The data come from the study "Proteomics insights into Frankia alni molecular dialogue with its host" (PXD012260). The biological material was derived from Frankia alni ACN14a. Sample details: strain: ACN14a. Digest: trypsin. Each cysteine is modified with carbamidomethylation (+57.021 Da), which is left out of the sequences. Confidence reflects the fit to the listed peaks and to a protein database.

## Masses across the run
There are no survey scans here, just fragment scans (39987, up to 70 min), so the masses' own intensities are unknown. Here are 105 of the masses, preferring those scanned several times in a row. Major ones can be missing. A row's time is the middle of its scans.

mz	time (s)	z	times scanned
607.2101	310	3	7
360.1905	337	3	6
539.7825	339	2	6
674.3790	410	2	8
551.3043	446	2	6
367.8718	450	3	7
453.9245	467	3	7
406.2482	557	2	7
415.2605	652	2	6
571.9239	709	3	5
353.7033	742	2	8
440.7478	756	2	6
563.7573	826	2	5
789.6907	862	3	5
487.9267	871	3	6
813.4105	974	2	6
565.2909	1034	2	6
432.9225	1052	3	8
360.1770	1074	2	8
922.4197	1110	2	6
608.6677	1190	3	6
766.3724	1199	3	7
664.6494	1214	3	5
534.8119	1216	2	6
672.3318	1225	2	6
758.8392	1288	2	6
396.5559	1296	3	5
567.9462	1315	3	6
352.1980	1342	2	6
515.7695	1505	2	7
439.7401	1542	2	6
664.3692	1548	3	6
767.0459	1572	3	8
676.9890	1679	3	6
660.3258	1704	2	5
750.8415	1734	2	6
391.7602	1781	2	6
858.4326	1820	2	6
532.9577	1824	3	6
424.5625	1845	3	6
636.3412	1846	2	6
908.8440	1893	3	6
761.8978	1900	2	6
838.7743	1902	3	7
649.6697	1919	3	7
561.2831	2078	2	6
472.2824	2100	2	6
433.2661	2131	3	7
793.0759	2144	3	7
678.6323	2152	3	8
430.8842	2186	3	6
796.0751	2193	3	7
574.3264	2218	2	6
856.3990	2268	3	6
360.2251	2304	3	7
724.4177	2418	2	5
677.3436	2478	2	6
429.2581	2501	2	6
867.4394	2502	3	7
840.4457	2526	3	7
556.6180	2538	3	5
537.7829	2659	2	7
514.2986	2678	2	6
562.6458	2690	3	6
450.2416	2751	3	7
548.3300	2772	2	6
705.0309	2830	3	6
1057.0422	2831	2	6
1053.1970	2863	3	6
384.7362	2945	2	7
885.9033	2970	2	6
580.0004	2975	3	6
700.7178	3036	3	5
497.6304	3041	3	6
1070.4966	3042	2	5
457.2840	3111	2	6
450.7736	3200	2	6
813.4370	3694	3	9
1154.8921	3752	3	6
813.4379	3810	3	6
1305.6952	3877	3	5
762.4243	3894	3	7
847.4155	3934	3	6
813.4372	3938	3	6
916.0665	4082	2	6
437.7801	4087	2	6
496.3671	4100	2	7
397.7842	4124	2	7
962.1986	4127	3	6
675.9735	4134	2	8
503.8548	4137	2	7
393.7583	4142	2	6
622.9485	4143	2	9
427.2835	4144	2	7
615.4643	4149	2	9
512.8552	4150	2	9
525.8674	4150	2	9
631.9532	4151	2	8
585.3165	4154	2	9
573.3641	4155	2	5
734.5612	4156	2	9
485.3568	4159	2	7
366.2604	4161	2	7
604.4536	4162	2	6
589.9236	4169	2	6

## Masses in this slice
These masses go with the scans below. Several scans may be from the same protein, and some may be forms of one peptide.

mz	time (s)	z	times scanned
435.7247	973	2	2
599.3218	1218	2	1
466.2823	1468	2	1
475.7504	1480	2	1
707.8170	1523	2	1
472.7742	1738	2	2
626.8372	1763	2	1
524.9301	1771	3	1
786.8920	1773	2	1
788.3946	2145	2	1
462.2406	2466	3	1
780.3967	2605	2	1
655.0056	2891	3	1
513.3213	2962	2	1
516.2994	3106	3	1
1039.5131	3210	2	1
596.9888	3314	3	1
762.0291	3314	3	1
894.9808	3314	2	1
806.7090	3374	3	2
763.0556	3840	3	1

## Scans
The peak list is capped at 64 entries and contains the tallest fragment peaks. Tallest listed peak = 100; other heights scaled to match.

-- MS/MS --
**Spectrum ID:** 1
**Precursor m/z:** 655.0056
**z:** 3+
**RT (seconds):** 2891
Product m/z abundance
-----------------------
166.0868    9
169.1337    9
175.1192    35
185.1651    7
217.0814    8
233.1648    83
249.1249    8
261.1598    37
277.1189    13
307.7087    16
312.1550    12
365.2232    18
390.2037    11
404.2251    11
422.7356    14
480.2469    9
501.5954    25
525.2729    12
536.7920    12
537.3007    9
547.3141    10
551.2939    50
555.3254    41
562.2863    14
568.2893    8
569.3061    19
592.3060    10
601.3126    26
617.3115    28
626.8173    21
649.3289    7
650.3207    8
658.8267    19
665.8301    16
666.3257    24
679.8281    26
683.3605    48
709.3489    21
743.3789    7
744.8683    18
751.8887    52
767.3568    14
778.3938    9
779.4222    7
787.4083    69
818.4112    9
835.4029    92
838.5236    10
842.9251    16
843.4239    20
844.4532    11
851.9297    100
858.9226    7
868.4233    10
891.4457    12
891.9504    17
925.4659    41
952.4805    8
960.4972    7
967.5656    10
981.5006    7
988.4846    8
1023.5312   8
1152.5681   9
Sequence: LFEAHLDRLTTDFTAGR [firm, 99%]
Peak identities: {"y1": 175.1192, "y4": 404.2251, "y5": 551.2939, "y6": 666.3257, "y8": 868.4233, "y9": 981.5006, "y10²⁺": 569.3061, "y11²⁺": 626.8173, "y12²⁺": 683.3605, "y13²⁺": 751.8887, "y14²⁺": 787.4083, "y14³⁺": 525.2729, "y15²⁺": 851.9297, "y15³⁺": 568.2893, "y16²⁺": 925.4659, "y16³⁺": 617.3115, "b2": 261.1598, "b3": 390.2037, "y13-NH3²⁺": 743.3789, "y15-H2O²⁺": 842.9251, "y15-NH3²⁺": 843.4239, "a2": 233.1648, "p-NH3³⁺": 649.3289, "int TD": 217.0814, "int FT": 249.1249, "int FE": 277.1189}

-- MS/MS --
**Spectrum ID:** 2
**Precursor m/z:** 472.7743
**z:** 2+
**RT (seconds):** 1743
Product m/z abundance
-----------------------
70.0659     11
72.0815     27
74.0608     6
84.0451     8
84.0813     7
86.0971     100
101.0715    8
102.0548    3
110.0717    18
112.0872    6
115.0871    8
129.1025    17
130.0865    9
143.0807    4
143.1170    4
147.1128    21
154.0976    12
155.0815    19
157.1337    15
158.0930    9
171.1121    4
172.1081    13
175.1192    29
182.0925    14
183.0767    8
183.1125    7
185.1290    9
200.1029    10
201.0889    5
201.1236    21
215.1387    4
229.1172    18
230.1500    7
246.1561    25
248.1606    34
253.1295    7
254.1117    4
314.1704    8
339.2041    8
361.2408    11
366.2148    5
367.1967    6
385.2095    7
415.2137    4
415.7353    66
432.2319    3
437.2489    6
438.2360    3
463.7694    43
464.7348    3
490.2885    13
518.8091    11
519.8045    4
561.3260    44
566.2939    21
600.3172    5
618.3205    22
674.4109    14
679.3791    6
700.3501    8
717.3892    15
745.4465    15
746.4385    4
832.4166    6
Sequence: QAALAEITK [firm, 99%]
Peak identities: {"y1": 147.1128, "y2": 248.1606, "y3": 361.2408, "y4": 490.2885, "y5": 561.3260, "y6": 674.4109, "y7": 745.4465, "b2": 200.1029, "y1-H2O": 129.1025, "y1-NH3": 130.0865, "y2-H2O": 230.1500, "b2-H2O": 182.0925, "b2-NH3": 183.0767, "b3-H2O": 253.1295, "b3-NH3": 254.1117, "b4-H2O": 366.2148, "b4-NH3": 367.1967, "b5-H2O": 437.2489, "b5-NH3": 438.2360, "b6-H2O": 566.2939, "b7-H2O": 679.3791, "a1": 101.0715, "a2": 172.1081, "p-H2O²⁺": 463.7694, "int AA-CO": 115.0871, "int AA": 143.0807, "int AL-CO": 157.1337, "int AL": 185.1290, "int AE": 201.0889, "int IT": 215.1387, "int LAE": 314.1704, "int ALAE": 385.2095, "immonium T": 74.0608, "immonium E-H2O": 84.0451, "immonium K-NH3": 84.0813, "immonium L/I": 86.0971, "immonium E": 102.0548}

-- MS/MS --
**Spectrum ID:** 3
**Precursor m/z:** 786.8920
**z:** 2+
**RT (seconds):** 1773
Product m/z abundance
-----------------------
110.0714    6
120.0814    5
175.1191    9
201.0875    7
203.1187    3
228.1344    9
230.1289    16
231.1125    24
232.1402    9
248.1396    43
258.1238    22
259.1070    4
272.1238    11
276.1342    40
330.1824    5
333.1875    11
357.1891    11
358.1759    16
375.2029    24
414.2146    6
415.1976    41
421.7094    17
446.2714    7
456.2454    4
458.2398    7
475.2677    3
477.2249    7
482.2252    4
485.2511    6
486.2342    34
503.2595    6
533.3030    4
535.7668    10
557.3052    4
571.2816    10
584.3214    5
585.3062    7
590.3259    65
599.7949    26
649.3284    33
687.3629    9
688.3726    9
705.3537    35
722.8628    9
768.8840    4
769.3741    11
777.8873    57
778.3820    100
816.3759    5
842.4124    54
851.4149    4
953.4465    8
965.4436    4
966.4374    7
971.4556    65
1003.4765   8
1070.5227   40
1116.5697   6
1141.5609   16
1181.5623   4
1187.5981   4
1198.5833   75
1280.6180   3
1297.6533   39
Sequence: QFVGAVEHDGSITGR [firm, 99%]
Peak identities: {"y1": 175.1191, "y2": 232.1402, "y3": 333.1875, "y4": 446.2714, "y5": 533.3030, "y6": 590.3259, "y7": 705.3537, "y8": 842.4124, "y8²⁺": 421.7094, "y9": 971.4556, "y9²⁺": 486.2342, "y10": 1070.5227, "y10²⁺": 535.7668, "y11": 1141.5609, "y11²⁺": 571.2816, "y12": 1198.5833, "y12²⁺": 599.7949, "y13": 1297.6533, "y13²⁺": 649.3284, "y14²⁺": 722.8628, "b2": 276.1342, "b3": 375.2029, "b5": 503.2595, "y9-H2O": 953.4465, "y9-H2O²⁺": 477.2249, "y12-NH3": 1181.5623, "y13-NH3": 1280.6180, "b2-H2O": 258.1238, "b2-NH3": 259.1070, "b3-H2O": 357.1891, "b3-NH3": 358.1759, "b4-H2O": 414.2146, "b4-NH3": 415.1976, "b5-H2O": 485.2511, "b6-H2O": 584.3214, "b6-NH3": 585.3062, "b9-H2O": 965.4436, "b9-NH3": 966.4374, "a2": 248.1396, "a5": 475.2677, "p-H2O²⁺": 777.8873, "p-NH3²⁺": 778.3820, "int VGA": 228.1344, "immonium H": 110.0714, "immonium F": 120.0814}

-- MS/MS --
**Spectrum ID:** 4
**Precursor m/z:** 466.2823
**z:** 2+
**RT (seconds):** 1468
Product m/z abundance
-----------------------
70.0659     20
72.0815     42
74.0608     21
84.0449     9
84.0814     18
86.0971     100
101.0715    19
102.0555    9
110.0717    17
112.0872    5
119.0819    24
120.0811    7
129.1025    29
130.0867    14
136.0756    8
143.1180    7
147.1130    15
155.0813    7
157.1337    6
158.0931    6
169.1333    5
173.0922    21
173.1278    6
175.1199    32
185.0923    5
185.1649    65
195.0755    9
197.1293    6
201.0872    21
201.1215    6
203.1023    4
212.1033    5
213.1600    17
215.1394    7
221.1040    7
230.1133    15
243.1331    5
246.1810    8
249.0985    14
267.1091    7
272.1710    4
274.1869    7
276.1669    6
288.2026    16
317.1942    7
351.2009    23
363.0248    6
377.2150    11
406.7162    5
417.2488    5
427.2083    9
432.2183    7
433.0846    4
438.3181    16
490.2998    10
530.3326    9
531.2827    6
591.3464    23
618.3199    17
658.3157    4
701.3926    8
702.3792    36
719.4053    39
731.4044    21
Sequence: LVQTLTTR [firm, 99%]
Peak identities: {"y1": 175.1199, "y2": 276.1669, "y3": 377.2150, "y4": 490.2998, "y5": 591.3464, "y6": 719.4053, "b2": 213.1600, "y1-NH3": 158.0931, "y6-H2O": 701.3926, "y6-NH3": 702.3792, "y6-H2O²⁺": 351.2009, "a2": 185.1649, "int TT-H2O": 185.0923, "int TL-H2O": 197.1293, "int TT": 203.1023, "int QT-H2O": 212.1033, "int TL": 215.1394, "int QT": 230.1133, "immonium V": 72.0815, "immonium T": 74.0608, "immonium Q-NH3": 84.0449, "immonium L/I": 86.0971, "immonium Q": 101.0715, "immonium R-NH3": 112.0872}

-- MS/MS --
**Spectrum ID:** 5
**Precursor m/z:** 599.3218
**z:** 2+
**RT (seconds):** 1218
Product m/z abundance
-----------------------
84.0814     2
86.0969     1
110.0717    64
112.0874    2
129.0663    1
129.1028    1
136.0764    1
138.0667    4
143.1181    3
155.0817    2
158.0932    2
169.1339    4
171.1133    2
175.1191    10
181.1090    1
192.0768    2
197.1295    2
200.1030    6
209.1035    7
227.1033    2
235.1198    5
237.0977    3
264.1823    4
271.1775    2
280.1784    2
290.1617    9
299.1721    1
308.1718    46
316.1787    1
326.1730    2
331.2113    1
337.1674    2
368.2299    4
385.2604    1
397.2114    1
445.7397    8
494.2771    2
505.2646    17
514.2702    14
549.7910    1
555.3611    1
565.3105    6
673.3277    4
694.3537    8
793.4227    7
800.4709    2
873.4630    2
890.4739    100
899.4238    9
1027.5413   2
Sequence: VAHPVEAYGVR [firm, 99%]
Peak identities: {"y1": 175.1191, "y3": 331.2113, "y4": 494.2771, "y5": 565.3105, "y6": 694.3537, "y7": 793.4227, "y7²⁺": 397.2114, "y8": 890.4739, "y8²⁺": 445.7397, "y9": 1027.5413, "y9²⁺": 514.2702, "y10²⁺": 549.7910, "b2": 171.1133, "b3": 308.1718, "y1-NH3": 158.0932, "y9-H2O²⁺": 505.2646, "b3-H2O": 290.1617, "a2": 143.1181, "a3": 280.1784, "int PV-CO": 169.1339, "int AH-CO": 181.1090, "int PV": 197.1295, "int AH": 209.1035, "int HP": 235.1198, "int PVE": 326.1730, "immonium H": 110.0717, "immonium R-NH3": 112.0874, "immonium Y": 136.0764}

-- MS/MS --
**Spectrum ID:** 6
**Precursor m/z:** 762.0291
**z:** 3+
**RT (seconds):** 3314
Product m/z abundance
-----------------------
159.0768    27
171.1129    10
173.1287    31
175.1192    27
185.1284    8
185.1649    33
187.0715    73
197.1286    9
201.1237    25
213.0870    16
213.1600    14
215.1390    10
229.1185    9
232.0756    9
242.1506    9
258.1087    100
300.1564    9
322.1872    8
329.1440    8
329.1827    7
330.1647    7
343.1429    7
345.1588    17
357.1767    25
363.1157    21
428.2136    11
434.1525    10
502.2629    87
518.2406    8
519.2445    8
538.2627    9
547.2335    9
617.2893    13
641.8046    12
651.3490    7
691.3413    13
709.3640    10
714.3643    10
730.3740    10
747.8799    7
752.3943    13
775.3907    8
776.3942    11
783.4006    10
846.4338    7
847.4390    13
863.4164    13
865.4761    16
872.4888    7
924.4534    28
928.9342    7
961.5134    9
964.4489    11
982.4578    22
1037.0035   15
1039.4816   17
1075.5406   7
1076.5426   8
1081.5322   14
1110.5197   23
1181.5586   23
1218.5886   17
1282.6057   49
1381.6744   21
Sequence: DAAVAMCALVTAADGHIDPTER [firm, 99%]
Peak identities: {"y1": 175.1192, "y4": 502.2629, "y5": 617.2893, "y6": 730.3740, "y8": 924.4534, "y9": 1039.4816, "y10": 1110.5197, "y11": 1181.5586, "y12": 1282.6057, "y12²⁺": 641.8046, "y13": 1381.6744, "y13²⁺": 691.3413, "y14²⁺": 747.8799, "y15²⁺": 783.4006, "y16²⁺": 863.4164, "y17²⁺": 928.9342, "y18²⁺": 964.4489, "b2": 187.0715, "b3": 258.1087, "b4": 357.1767, "b5": 428.2136, "a2": 159.0768, "a4": 329.1827, "int AV": 171.1129, "int VT-CO": 173.1287, "int AL": 185.1284, "int VT": 201.1237, "int DP": 213.0870, "int ID": 229.1185, "int CA": 232.0756, "int AAV": 242.1506, "int CAL": 345.1588, "int AMC": 363.1157, "int AMCA": 434.1525}
Looks chimeric with: VLGNGDIDVALHVSADAFSASAR (3+, m/z 762.39): b2 213.1600, y7 709.3640, y10 982.4578, y11 1081.5322, y12 1218.5886

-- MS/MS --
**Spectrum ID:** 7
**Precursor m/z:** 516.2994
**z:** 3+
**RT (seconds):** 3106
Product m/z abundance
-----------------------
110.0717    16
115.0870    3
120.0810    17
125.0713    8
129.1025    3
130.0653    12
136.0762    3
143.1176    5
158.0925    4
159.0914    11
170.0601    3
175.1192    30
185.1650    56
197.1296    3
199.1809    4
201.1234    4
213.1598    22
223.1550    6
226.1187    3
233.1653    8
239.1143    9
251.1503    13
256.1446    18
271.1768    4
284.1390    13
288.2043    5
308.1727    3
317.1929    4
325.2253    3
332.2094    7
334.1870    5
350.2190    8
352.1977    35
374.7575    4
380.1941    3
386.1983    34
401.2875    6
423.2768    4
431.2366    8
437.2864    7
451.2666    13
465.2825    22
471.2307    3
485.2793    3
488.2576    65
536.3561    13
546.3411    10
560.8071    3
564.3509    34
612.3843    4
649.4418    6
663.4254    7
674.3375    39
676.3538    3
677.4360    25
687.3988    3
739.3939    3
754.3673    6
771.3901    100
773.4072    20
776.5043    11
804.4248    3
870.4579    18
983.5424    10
Sequence: LVLTHLVPWGNAAR [firm, 99%]
Peak identities: {"y1": 175.1192, "y3": 317.1929, "y4": 431.2366, "y5": 488.2576, "y6": 674.3375, "y7": 771.3901, "y7²⁺": 386.1983, "y8": 870.4579, "y9": 983.5424, "y10²⁺": 560.8071, "b2": 213.1598, "b5": 564.3509, "b6": 677.4360, "b7": 776.5043, "b8²⁺": 437.2864, "y1-NH3": 158.0925, "y5-NH3": 471.2307, "y7-NH3": 754.3673, "b5-H2O": 546.3411, "a2": 185.1650, "a5": 536.3561, "a6": 649.4418, "int VP": 197.1296, "int HL-CO": 223.1550, "int TH": 239.1143, "int HL": 251.1503, "int PW-CO": 256.1446, "int PW": 284.1390, "int LTH-H2O": 334.1870, "int HLV": 350.2190, "int LTH": 352.1977, "int VLTH": 451.2666, "int LTHL": 465.2825, "immonium H": 110.0717, "immonium W": 159.0914}

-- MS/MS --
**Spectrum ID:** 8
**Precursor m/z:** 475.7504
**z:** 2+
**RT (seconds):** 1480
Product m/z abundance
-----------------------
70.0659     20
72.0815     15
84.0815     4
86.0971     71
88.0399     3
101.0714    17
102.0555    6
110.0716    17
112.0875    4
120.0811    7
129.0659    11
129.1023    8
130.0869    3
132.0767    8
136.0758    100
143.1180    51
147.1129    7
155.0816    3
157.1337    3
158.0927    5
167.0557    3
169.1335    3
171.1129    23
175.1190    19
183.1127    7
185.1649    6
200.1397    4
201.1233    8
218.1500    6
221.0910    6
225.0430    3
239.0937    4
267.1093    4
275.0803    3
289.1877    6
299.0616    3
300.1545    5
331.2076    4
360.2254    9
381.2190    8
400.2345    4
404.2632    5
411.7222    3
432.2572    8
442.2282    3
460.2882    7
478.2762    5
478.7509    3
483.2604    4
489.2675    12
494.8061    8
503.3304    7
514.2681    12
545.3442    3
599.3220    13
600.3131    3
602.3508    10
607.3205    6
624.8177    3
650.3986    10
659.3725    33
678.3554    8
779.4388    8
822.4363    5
Sequence: GAYGIEAAAK [firm, 99%]
Peak identities: {"y1": 147.1129, "y2": 218.1500, "y3": 289.1877, "y4": 360.2254, "y5": 489.2675, "y6": 602.3508, "y7": 659.3725, "y8": 822.4363, "y8²⁺": 411.7222, "b2": 129.0659, "y1-H2O": 129.1023, "y1-NH3": 130.0869, "y2-H2O": 200.1397, "y2-NH3": 201.1233, "a2": 101.0714, "int GI-CO": 143.1180, "int GI": 171.1129, "int YG": 221.0910, "int GIE": 300.1545, "immonium K-NH3": 84.0815, "immonium L/I": 86.0971, "immonium E": 102.0555, "immonium Y": 136.0758}
Looks chimeric with: NCAEFGVR (2+, m/z 476.72): y1 175.1190, b2 275.0803, y3 331.2076, y4 478.2762, y5 607.3205, y6 678.3554

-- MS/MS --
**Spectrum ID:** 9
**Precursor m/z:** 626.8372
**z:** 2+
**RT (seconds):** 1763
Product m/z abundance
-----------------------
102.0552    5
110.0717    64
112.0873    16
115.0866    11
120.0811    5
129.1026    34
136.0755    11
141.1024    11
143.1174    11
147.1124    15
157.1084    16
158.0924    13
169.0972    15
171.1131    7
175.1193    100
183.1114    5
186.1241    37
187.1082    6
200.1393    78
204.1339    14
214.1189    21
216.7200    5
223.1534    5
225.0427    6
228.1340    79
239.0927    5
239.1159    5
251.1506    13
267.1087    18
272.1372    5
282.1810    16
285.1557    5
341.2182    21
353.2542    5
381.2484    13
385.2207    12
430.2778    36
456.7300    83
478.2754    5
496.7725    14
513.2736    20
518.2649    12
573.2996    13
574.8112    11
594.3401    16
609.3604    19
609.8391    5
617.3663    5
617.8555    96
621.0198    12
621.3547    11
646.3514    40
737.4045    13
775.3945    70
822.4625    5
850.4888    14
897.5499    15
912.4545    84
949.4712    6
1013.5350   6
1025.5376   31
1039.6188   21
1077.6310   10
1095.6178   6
Sequence: NLLHETDAAIR [firm, 99%]
Peak identities: {"y1": 175.1193, "y4": 430.2778, "y6": 646.3514, "y7": 775.3945, "y8": 912.4545, "y8²⁺": 456.7300, "y9": 1025.5376, "y9²⁺": 513.2736, "b2": 228.1340, "b3": 341.2182, "b4": 478.2754, "y1-H2O": 157.1084, "y1-NH3": 158.0924, "a2": 200.1393, "int LH-CO": 223.1534, "int HE-CO": 239.1159, "int LH": 251.1506, "int HE": 267.1087, "immonium E": 102.0552, "immonium H": 110.0717, "immonium R-NH3": 112.0873}

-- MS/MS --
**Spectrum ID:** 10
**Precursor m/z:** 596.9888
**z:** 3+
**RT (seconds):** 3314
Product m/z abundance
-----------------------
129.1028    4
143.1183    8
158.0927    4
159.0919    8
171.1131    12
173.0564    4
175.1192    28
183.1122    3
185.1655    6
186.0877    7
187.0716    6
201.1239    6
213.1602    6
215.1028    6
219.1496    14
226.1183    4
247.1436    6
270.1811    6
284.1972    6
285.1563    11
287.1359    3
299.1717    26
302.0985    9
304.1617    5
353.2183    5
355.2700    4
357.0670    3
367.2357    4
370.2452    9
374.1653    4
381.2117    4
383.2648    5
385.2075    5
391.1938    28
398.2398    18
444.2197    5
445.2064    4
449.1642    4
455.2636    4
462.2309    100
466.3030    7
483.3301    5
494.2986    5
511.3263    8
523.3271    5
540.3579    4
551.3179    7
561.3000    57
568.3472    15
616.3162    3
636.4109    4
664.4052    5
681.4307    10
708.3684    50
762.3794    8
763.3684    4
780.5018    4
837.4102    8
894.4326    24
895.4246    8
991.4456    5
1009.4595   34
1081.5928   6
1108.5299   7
Sequence: IGQVIGLVDGEFVASER [firm, 99%]
Peak identities: {"y1": 175.1192, "y2": 304.1617, "y3": 391.1938, "y4": 462.2309, "y5": 561.3000, "y6": 708.3684, "y7": 837.4102, "y8": 894.4326, "y9": 1009.4595, "y10": 1108.5299, "b2": 171.1131, "b3": 299.1717, "b4": 398.2398, "b5": 511.3263, "b6": 568.3472, "b7": 681.4307, "b8": 780.5018, "b11": 1081.5928, "y1-NH3": 158.0927, "y2-NH3": 287.1359, "y3-NH3": 374.1653, "y4-H2O": 444.2197, "y4-NH3": 445.2064, "y9-H2O": 991.4456, "b4-NH3": 381.2117, "b5-NH3": 494.2986, "b6-NH3": 551.3179, "b7-NH3": 664.4052, "a2": 143.1183, "a4": 370.2452, "a5": 483.3301, "int DG": 173.0564, "int VI-CO": 185.1655, "int GQ": 186.0877, "int GE": 187.0716, "int VI": 213.1602, "int VD": 215.1028, "int FV-CO": 219.1496, "int FV": 247.1436, "int VIG": 270.1811, "int IGL": 284.1972, "int GQV": 285.1563, "int DGE": 302.0985, "int VIGL": 383.2648, "int GLVD": 385.2075, "int DGEF": 449.1642}

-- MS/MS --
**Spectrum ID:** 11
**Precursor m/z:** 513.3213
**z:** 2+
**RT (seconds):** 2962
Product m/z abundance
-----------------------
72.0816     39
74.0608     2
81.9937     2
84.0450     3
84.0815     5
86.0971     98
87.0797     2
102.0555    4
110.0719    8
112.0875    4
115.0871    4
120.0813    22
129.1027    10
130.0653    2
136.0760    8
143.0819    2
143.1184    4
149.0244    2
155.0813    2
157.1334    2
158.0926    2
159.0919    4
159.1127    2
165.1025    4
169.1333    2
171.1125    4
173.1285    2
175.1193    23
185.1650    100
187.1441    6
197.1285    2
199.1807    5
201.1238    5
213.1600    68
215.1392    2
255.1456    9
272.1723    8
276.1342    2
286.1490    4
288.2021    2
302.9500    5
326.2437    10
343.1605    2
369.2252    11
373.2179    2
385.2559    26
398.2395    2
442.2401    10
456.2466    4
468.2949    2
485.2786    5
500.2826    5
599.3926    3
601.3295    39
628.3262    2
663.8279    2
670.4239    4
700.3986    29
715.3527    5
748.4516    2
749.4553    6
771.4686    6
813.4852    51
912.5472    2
Sequence: LVLVTDLPR [firm, 99%]
Peak identities: {"y1": 175.1193, "y2": 272.1723, "y3": 385.2559, "y4": 500.2826, "y5": 601.3295, "y6": 700.3986, "y7": 813.4852, "y8": 912.5472, "b2": 213.1600, "b3": 326.2437, "y1-NH3": 158.0926, "y2-NH3": 255.1456, "y7-H2O²⁺": 398.2395, "a2": 185.1650, "int VT-CO": 173.1285, "int VT": 201.1238, "immonium V": 72.0816, "immonium T": 74.0608, "immonium L/I": 86.0971, "immonium R-NH3": 112.0875}

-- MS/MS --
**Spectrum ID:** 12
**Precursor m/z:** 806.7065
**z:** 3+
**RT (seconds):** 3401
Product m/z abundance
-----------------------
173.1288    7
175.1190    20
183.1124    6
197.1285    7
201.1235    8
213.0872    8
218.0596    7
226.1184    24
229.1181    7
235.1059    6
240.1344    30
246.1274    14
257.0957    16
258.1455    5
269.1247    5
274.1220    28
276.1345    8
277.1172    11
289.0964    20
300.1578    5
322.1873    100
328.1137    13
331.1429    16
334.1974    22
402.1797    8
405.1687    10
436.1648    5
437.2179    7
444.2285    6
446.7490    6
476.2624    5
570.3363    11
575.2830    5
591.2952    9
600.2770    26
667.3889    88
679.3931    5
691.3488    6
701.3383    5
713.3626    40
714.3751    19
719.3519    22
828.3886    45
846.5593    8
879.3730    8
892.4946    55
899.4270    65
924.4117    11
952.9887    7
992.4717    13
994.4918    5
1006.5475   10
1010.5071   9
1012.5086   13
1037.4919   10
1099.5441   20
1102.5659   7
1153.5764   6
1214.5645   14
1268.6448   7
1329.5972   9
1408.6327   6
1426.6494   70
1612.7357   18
Sequence: LCGAFEKWPDDSLADIYDFR [firm, 99%]
Peak identities: {"y1": 175.1190, "y2": 322.1873, "y3": 437.2179, "y4": 600.2770, "y5": 713.3626, "y6": 828.3886, "y7": 899.4270, "y8": 1012.5086, "y9": 1099.5441, "y10": 1214.5645, "y11": 1329.5972, "y12": 1426.6494, "y13": 1612.7357, "b2": 274.1220, "b3": 331.1429, "b4": 402.1797, "b8": 992.4717, "y8-H2O": 994.4918, "y12-H2O": 1408.6327, "a2": 246.1274, "int SL-CO": 173.1288, "int SL-H2O": 183.1124, "int SL": 201.1235, "int PD": 213.0872, "int CG": 218.0596, "int DI": 229.1181, "int EK-H2O": 240.1344, "int EK": 258.1455, "int GAF": 276.1345, "int FE": 277.1172, "int CGA": 289.0964, "int LAD": 300.1578, "int PDD": 328.1137, "int CGAF": 436.1648, "int FEKW": 591.2952}

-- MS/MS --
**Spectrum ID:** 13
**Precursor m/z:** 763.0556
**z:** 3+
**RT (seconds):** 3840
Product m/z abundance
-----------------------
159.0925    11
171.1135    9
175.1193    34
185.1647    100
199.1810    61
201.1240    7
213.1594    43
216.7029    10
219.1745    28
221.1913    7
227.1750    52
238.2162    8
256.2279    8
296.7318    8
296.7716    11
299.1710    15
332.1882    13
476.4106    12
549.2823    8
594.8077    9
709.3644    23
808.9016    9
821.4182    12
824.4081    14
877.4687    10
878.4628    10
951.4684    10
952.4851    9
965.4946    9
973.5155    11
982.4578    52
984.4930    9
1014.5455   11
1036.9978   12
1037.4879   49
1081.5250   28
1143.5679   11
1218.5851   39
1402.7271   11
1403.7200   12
Sequence: unidentified

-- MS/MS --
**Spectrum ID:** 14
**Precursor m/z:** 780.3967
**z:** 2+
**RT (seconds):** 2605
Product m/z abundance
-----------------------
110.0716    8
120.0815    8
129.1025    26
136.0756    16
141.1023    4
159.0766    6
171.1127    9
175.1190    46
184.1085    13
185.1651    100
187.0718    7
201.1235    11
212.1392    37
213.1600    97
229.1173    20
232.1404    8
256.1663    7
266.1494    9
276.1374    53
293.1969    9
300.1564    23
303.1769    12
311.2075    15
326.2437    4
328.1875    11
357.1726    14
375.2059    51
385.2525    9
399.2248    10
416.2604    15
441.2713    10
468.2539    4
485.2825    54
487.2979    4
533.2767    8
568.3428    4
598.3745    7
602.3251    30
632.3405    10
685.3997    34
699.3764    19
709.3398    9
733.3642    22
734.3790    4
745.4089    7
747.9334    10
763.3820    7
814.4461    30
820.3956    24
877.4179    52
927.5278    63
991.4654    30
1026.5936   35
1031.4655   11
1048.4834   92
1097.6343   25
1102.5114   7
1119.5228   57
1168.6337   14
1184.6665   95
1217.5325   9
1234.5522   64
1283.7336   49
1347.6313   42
Sequence: LVLDAGNGSMGELQR [firm, 99%]
Peak identities: {"y1": 175.1190, "y2": 303.1769, "y3": 416.2604, "y5": 602.3251, "y6": 733.3642, "y7": 820.3956, "y8": 877.4179, "y9": 991.4654, "y10": 1048.4834, "y11": 1119.5228, "y12": 1234.5522, "y13": 1347.6313, "b2": 213.1600, "b3": 326.2437, "b4": 441.2713, "y10-NH3": 1031.4655, "y12-NH3": 1217.5325, "a2": 185.1651, "int DA-CO": 159.0766, "int DA": 187.0718, "int LD-CO": 201.1235, "int LD": 229.1173, "int LDA": 300.1564, "int VLD": 328.1875, "int VLDA": 399.2248}
Looks chimeric with: M(ox)KVSAVLESLPGVGR (2+, m/z 779.94): y2 232.1404, b2 276.1374, b3 375.2059, y5 485.2825, b5 533.2767, b6 632.3405, y7 685.3997, y8 814.4461, y9 927.5278, y10 1026.5936, y11 1097.6343, y12 1184.6665, y13 1283.7336

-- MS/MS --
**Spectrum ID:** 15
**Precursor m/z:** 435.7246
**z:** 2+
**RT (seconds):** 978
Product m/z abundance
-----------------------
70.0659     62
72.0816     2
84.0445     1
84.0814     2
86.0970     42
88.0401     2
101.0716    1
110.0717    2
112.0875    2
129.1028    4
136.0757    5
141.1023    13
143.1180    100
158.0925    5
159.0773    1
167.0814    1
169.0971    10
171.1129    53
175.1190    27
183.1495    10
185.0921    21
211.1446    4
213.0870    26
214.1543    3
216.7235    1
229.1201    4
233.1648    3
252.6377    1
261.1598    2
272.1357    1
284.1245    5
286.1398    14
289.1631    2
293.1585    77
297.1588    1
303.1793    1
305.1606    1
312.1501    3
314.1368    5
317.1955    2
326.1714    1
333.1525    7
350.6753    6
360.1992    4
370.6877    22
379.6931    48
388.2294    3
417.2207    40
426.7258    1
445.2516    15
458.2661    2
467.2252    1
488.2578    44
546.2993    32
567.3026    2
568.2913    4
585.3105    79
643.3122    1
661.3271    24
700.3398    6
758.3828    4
Sequence: GLDPAGANR [firm, 99%]
Peak identities: {"y1": 175.1190, "y2": 289.1631, "y3": 360.1992, "y4": 417.2207, "y5": 488.2578, "y6": 585.3105, "y6²⁺": 293.1585, "y7": 700.3398, "y7²⁺": 350.6753, "b2": 171.1129, "b3": 286.1398, "y1-NH3": 158.0925, "y2-NH3": 272.1357, "a2": 143.1180, "int PA-CO": 141.1023, "int PA": 169.0971, "int DP-CO": 185.0921, "int DP": 213.0870, "int LD": 229.1201, "int DPA": 284.1245, "immonium P": 70.0659, "immonium L/I": 86.0970, "immonium D": 88.0401, "immonium R-NH3": 112.0875}
Looks chimeric with: LPDTGAAAR (2+, m/z 436.24): b2 211.1446, y3 317.1955, b3 326.1714, y4 388.2294, y5 445.2516, y6 546.2993, y7 661.3271, y8 758.3828

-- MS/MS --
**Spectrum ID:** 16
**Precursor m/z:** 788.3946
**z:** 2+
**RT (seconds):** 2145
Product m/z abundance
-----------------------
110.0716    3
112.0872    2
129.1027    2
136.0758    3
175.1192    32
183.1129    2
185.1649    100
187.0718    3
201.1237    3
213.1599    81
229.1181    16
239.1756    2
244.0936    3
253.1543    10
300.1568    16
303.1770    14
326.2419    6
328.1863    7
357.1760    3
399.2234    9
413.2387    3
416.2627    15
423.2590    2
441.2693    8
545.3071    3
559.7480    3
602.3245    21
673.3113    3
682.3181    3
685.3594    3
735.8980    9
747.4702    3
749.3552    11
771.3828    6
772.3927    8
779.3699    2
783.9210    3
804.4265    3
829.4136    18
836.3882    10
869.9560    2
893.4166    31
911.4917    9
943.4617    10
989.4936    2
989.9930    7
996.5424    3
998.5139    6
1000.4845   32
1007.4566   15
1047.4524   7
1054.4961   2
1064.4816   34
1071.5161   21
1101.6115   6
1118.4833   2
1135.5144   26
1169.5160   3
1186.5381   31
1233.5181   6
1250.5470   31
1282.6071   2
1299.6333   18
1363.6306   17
Compared with scan 14, the neutral mass is about 16.00 Da heavier. The peaks in common include that scan's b2, b3, b4, y1, y2, y3 and y5. Moved by the same mass: that scan's y6 to 749.3552, y7 to 836.3882, y8 to 893.4166, y9 to 1007.4566, y10 to 1064.4816.
Sequence: LVLDAGNGSM(ox)GELQR [firm, 99%]
Peak identities: {"y1": 175.1192, "y2": 303.1770, "y3": 416.2627, "y4": 545.3071, "y5": 602.3245, "y6": 749.3552, "y7": 836.3882, "y8": 893.4166, "y9": 1007.4566, "y10": 1064.4816, "y11": 1135.5144, "y12": 1250.5470, "y13": 1363.6306, "y13²⁺": 682.3181, "b2": 213.1599, "b3": 326.2419, "b4": 441.2693, "y6-CH4SO": 685.3594, "y7-CH4SO": 772.3927, "y8-CH4SO": 829.4136, "y9-CH4SO": 943.4617, "y10-CH4SO": 1000.4845, "y10-NH3": 1047.4524, "y11-CH4SO": 1071.5161, "y11-NH3": 1118.4833, "y11-NH3²⁺": 559.7480, "y12-CH4SO": 1186.5381, "y12-NH3": 1233.5181, "y13-CH4SO": 1299.6333, "y13-H2O²⁺": 673.3113, "b4-H2O": 423.2590, "a2": 185.1649, "int DA": 187.0718, "int LD-CO": 201.1237, "int LD": 229.1181, "int DAG": 244.0936, "int LDA": 300.1568, "int VLD": 328.1863, "int LDAG": 357.1760, "int VLDA": 399.2234, "immonium R-NH3": 112.0872}

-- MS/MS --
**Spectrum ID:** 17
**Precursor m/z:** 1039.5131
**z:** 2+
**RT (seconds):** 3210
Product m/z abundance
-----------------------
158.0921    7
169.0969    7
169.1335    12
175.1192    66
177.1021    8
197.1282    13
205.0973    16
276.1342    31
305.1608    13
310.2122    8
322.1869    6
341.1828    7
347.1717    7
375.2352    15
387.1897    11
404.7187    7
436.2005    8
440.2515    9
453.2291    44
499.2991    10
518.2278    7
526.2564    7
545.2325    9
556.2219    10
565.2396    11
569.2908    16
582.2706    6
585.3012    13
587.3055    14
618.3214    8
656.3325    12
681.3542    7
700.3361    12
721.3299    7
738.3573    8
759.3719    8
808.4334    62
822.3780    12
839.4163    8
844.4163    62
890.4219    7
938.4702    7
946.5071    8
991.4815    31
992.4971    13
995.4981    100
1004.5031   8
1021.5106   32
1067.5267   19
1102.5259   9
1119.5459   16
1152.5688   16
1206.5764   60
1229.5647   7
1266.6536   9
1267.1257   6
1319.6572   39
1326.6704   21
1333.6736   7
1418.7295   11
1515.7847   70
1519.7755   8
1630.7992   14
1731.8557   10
Sequence: GFAATDPVLSQFPEQDTVR [firm, 99%]
Peak identities: {"y1": 175.1192, "y3": 375.2352, "y5": 618.3214, "y7": 844.4163, "y8": 991.4815, "y9": 1119.5459, "y10": 1206.5764, "y11": 1319.6572, "y12": 1418.7295, "y13": 1515.7847, "y14": 1630.7992, "y15": 1731.8557, "b2": 205.0973, "b3": 276.1342, "b4": 347.1717, "b8": 759.3719, "y1-NH3": 158.0921, "y9-NH3": 1102.5259, "b6-H2O": 545.2325, "a2": 177.1021, "int PV-CO": 169.1335, "int PV": 197.1282, "int PVL": 310.2122}

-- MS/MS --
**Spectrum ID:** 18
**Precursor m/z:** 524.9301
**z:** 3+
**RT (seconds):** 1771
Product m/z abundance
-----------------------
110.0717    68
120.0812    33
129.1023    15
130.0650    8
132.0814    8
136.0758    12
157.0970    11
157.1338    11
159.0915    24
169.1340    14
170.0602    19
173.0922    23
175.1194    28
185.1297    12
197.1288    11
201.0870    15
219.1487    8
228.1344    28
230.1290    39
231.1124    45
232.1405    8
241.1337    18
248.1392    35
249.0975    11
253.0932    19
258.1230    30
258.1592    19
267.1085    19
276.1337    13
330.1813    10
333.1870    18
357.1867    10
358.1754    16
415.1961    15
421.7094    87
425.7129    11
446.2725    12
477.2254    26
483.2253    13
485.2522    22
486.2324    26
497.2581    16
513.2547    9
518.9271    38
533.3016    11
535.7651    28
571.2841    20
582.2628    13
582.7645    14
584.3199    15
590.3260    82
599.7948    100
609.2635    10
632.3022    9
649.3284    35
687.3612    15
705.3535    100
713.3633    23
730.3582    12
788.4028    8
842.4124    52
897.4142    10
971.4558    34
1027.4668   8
Same neutral mass as scan 3, in a different charge state and at about the same time. Shared peaks include scan 3's y8, y8²⁺, y9, y9²⁺, y10²⁺, y11²⁺, y12²⁺ and y13²⁺.
Sequence: QFVGAVEHDGSITGR [firm, 99%]
Peak identities: {"y1": 175.1194, "y2": 232.1405, "y3": 333.1870, "y4": 446.2725, "y5": 533.3016, "y6": 590.3260, "y7": 705.3535, "y8": 842.4124, "y8²⁺": 421.7094, "y9": 971.4558, "y9²⁺": 486.2324, "y10²⁺": 535.7651, "y11²⁺": 571.2841, "y12²⁺": 599.7948, "y13²⁺": 649.3284, "b2": 276.1337, "y9-H2O²⁺": 477.2254, "b2-H2O": 258.1230, "b3-NH3": 358.1754, "b4-NH3": 415.1961, "b5-H2O": 485.2522, "b6-H2O": 584.3199, "b7-H2O": 713.3633, "b8-H2O²⁺": 425.7129, "b9-H2O²⁺": 483.2253, "a2": 248.1392, "p-H2O³⁺": 518.9271, "int VG-CO": 129.1023, "int VG": 157.0970, "int VGA": 228.1344, "int EH-H2O": 249.0975, "int HD": 253.0932, "int EH": 267.1085, "immonium H": 110.0717, "immonium F": 120.0812}

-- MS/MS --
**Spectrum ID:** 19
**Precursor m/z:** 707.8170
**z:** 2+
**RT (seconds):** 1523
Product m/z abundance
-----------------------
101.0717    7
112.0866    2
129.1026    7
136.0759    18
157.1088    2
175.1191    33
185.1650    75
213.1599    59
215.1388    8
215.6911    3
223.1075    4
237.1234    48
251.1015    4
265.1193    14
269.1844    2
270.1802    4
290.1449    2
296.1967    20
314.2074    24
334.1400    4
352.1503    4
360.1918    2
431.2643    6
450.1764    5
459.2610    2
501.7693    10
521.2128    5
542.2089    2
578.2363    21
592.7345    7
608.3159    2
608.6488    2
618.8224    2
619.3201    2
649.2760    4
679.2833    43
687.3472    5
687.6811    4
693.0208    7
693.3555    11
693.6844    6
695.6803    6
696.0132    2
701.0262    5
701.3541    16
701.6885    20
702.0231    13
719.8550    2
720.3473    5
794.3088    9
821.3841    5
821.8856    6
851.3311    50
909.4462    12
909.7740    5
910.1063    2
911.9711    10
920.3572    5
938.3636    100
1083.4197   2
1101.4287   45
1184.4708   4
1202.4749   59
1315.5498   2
Sequence: VLTYSGDTGACDR [firm, 99%]
Peak identities: {"y1": 175.1191, "y2": 290.1449, "y3": 450.1764, "y4": 521.2128, "y5": 578.2363, "y6": 679.2833, "y7": 794.3088, "y8": 851.3311, "y9": 938.3636, "y10": 1101.4287, "y11": 1202.4749, "y12": 1315.5498, "b2": 213.1599, "b3": 314.2074, "y1-H2O": 157.1088, "y9-H2O": 920.3572, "y10-H2O": 1083.4197, "y10-H2O²⁺": 542.2089, "y11-H2O": 1184.4708, "y11-H2O²⁺": 592.7345, "y12-H2O²⁺": 649.2760, "b3-H2O": 296.1967, "b4-H2O": 459.2610, "a2": 185.1650, "int LT": 215.1388, "int YS-CO": 223.1075, "int TY-CO": 237.1234, "int YS": 251.1015, "int TY": 265.1193, "int TYS-H2O": 334.1400, "int TYS": 352.1503, "immonium R-NH3": 112.0866, "immonium Y": 136.0759}

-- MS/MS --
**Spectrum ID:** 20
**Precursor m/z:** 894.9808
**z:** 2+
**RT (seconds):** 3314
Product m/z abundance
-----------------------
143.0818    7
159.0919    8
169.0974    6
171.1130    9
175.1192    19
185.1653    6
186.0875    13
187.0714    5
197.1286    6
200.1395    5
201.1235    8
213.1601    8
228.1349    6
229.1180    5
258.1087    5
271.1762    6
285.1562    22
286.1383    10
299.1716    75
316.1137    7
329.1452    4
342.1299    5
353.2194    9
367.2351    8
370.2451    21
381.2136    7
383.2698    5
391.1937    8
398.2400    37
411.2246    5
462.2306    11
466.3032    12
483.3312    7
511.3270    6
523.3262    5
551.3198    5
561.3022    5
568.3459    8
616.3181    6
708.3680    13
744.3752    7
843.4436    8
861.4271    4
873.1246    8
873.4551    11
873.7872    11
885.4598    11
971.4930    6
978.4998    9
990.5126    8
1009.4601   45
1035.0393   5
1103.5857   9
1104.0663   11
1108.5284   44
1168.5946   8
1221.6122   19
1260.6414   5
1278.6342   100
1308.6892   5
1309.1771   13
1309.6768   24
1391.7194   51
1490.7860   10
The same neutral mass as scan 10, in a different charge state and at about the same time. Recurring here: that scan's b6, y1, y3, y4, y5, y6, y9 and y10.
Sequence: IGQVIGLVDGEFVASER [firm, 99%]
Peak identities: {"y1": 175.1192, "y3": 391.1937, "y4": 462.2306, "y5": 561.3022, "y6": 708.3680, "y9": 1009.4601, "y10": 1108.5284, "y11": 1221.6122, "y12": 1278.6342, "y13": 1391.7194, "y14": 1490.7860, "b2": 171.1130, "b3": 299.1716, "b4": 398.2400, "b5": 511.3270, "b6": 568.3459, "b4-NH3": 381.2136, "b6-NH3": 551.3198, "a3": 271.1762, "a4": 370.2451, "a5": 483.3312, "int VI-CO": 185.1653, "int GQ": 186.0875, "int GE": 187.0714, "int QV-CO": 200.1395, "int VI": 213.1601, "int QV": 228.1349, "int GQV": 285.1562}

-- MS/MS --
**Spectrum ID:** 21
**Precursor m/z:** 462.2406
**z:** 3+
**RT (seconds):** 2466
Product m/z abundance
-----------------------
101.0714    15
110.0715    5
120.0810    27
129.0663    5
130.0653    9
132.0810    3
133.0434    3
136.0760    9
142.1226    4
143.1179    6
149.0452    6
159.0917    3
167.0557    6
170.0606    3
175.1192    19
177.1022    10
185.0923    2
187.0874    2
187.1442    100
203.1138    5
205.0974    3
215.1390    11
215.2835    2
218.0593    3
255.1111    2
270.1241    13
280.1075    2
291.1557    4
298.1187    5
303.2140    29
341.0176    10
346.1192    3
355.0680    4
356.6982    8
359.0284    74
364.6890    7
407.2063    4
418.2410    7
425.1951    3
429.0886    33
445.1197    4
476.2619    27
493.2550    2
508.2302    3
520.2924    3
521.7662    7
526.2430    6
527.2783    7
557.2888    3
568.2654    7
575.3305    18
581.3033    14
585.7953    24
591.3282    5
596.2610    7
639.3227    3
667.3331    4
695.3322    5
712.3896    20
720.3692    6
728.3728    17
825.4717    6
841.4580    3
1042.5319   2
Sequence: TIGAGCLHVGPFR [good, 90%]
Peak identities: {"y1": 175.1192, "y4": 476.2619, "y5": 575.3305, "y6": 712.3896, "y6²⁺": 356.6982, "y7": 825.4717, "y8²⁺": 493.2550, "y9": 1042.5319, "y9²⁺": 521.7662, "y10²⁺": 557.2888, "y11²⁺": 585.7953, "b2": 215.1390, "a2": 187.1442, "int GA-CO": 101.0714, "int GA": 129.0663, "int GC": 218.0593, "int GAGC": 346.1192, "immonium H": 110.0715, "immonium F": 120.0810, "immonium C(cam)": 133.0434}

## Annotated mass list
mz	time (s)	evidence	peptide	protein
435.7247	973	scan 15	GLDPAGANR	Tellurium resistance protein (Partial match) (Q0RE72)
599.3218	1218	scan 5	VAHPVEAYGVR	Metallo-beta-lactamase domain-containing protein (Q0RQL4)
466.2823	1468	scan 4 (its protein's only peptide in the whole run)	LVQTLTTR	IclR-family transcriptional regulator (Q0REJ7) (rests on one peptide)
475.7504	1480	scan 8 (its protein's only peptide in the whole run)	GAYGIEAAAK	Peptidoglycan glycosyltransferase (Q0RAR0) (rests on one peptide)
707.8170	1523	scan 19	VLTYSGDTGACDR	Metallo-beta-lactamase domain-containing protein (Q0RQL4)
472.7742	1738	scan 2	QAALAEITK	Tellurium resistance protein (Partial match) (Q0RE72)
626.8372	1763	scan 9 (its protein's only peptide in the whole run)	NLLHETDAAIR	NodB homology domain-containing protein (Q0RI53) (rests on one peptide)
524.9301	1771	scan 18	QFVGAVEHDGSITGR	Tellurium resistance protein (Partial match) (Q0RE72)
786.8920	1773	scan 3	QFVGAVEHDGSITGR	Tellurium resistance protein (Partial match) (Q0RE72)
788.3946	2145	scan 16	LVLDAGNGSM(ox)GELQR	Metallo-beta-lactamase domain-containing protein (Q0RQL4)
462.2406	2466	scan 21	TIGAGCLHVGPFR	Metallo-beta-lactamase domain-containing protein (Q0RQL4)
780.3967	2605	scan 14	LVLDAGNGSMGELQR	Metallo-beta-lactamase domain-containing protein (Q0RQL4)
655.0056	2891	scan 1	LFEAHLDRLTTDFTAGR	Tellurium resistance protein (Partial match) (Q0RE72)
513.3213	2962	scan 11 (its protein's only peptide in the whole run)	LVLVTDLPR	Uncharacterized protein (Q0RG68) (rests on one peptide)
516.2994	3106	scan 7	LVLTHLVPWGNAAR	Metallo-beta-lactamase domain-containing protein (Q0RQL4)
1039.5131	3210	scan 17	GFAATDPVLSQFPEQDTVR	Tellurium resistance protein (Partial match) (Q0RE72)
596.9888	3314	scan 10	IGQVIGLVDGEFVASER	Tellurium resistance protein (Partial match) (Q0RE72)
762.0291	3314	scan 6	DAAVAMCALVTAADGHIDPTER	Tellurium resistance protein (Partial match) (Q0RE72)
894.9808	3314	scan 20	IGQVIGLVDGEFVASER	Tellurium resistance protein (Partial match) (Q0RE72)
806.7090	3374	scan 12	LCGAFEKWPDDSLADIYDFR	Metallo-beta-lactamase domain-containing protein (Q0RQL4)
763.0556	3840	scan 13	unknown	-

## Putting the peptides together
- Scans 1, 2, 3, 6, 10, 15, 17, 18 and 20: 7 peptides of Tellurium resistance protein (Partial match) (FRAAL5606, Q0RE72). These scans cover residues 52-66, 134-142, 168-189, 194-238 and 252-268 of its 287 residues.
- Scans 5, 7, 12, 14, 16, 19 and 21: 6 peptides of Metallo-beta-lactamase domain-containing protein (FRAAL1504, Q0RQL4). These scans cover residues 8-22, 75-107, 113-123, 130-142 and 188-201 of its 225 residues.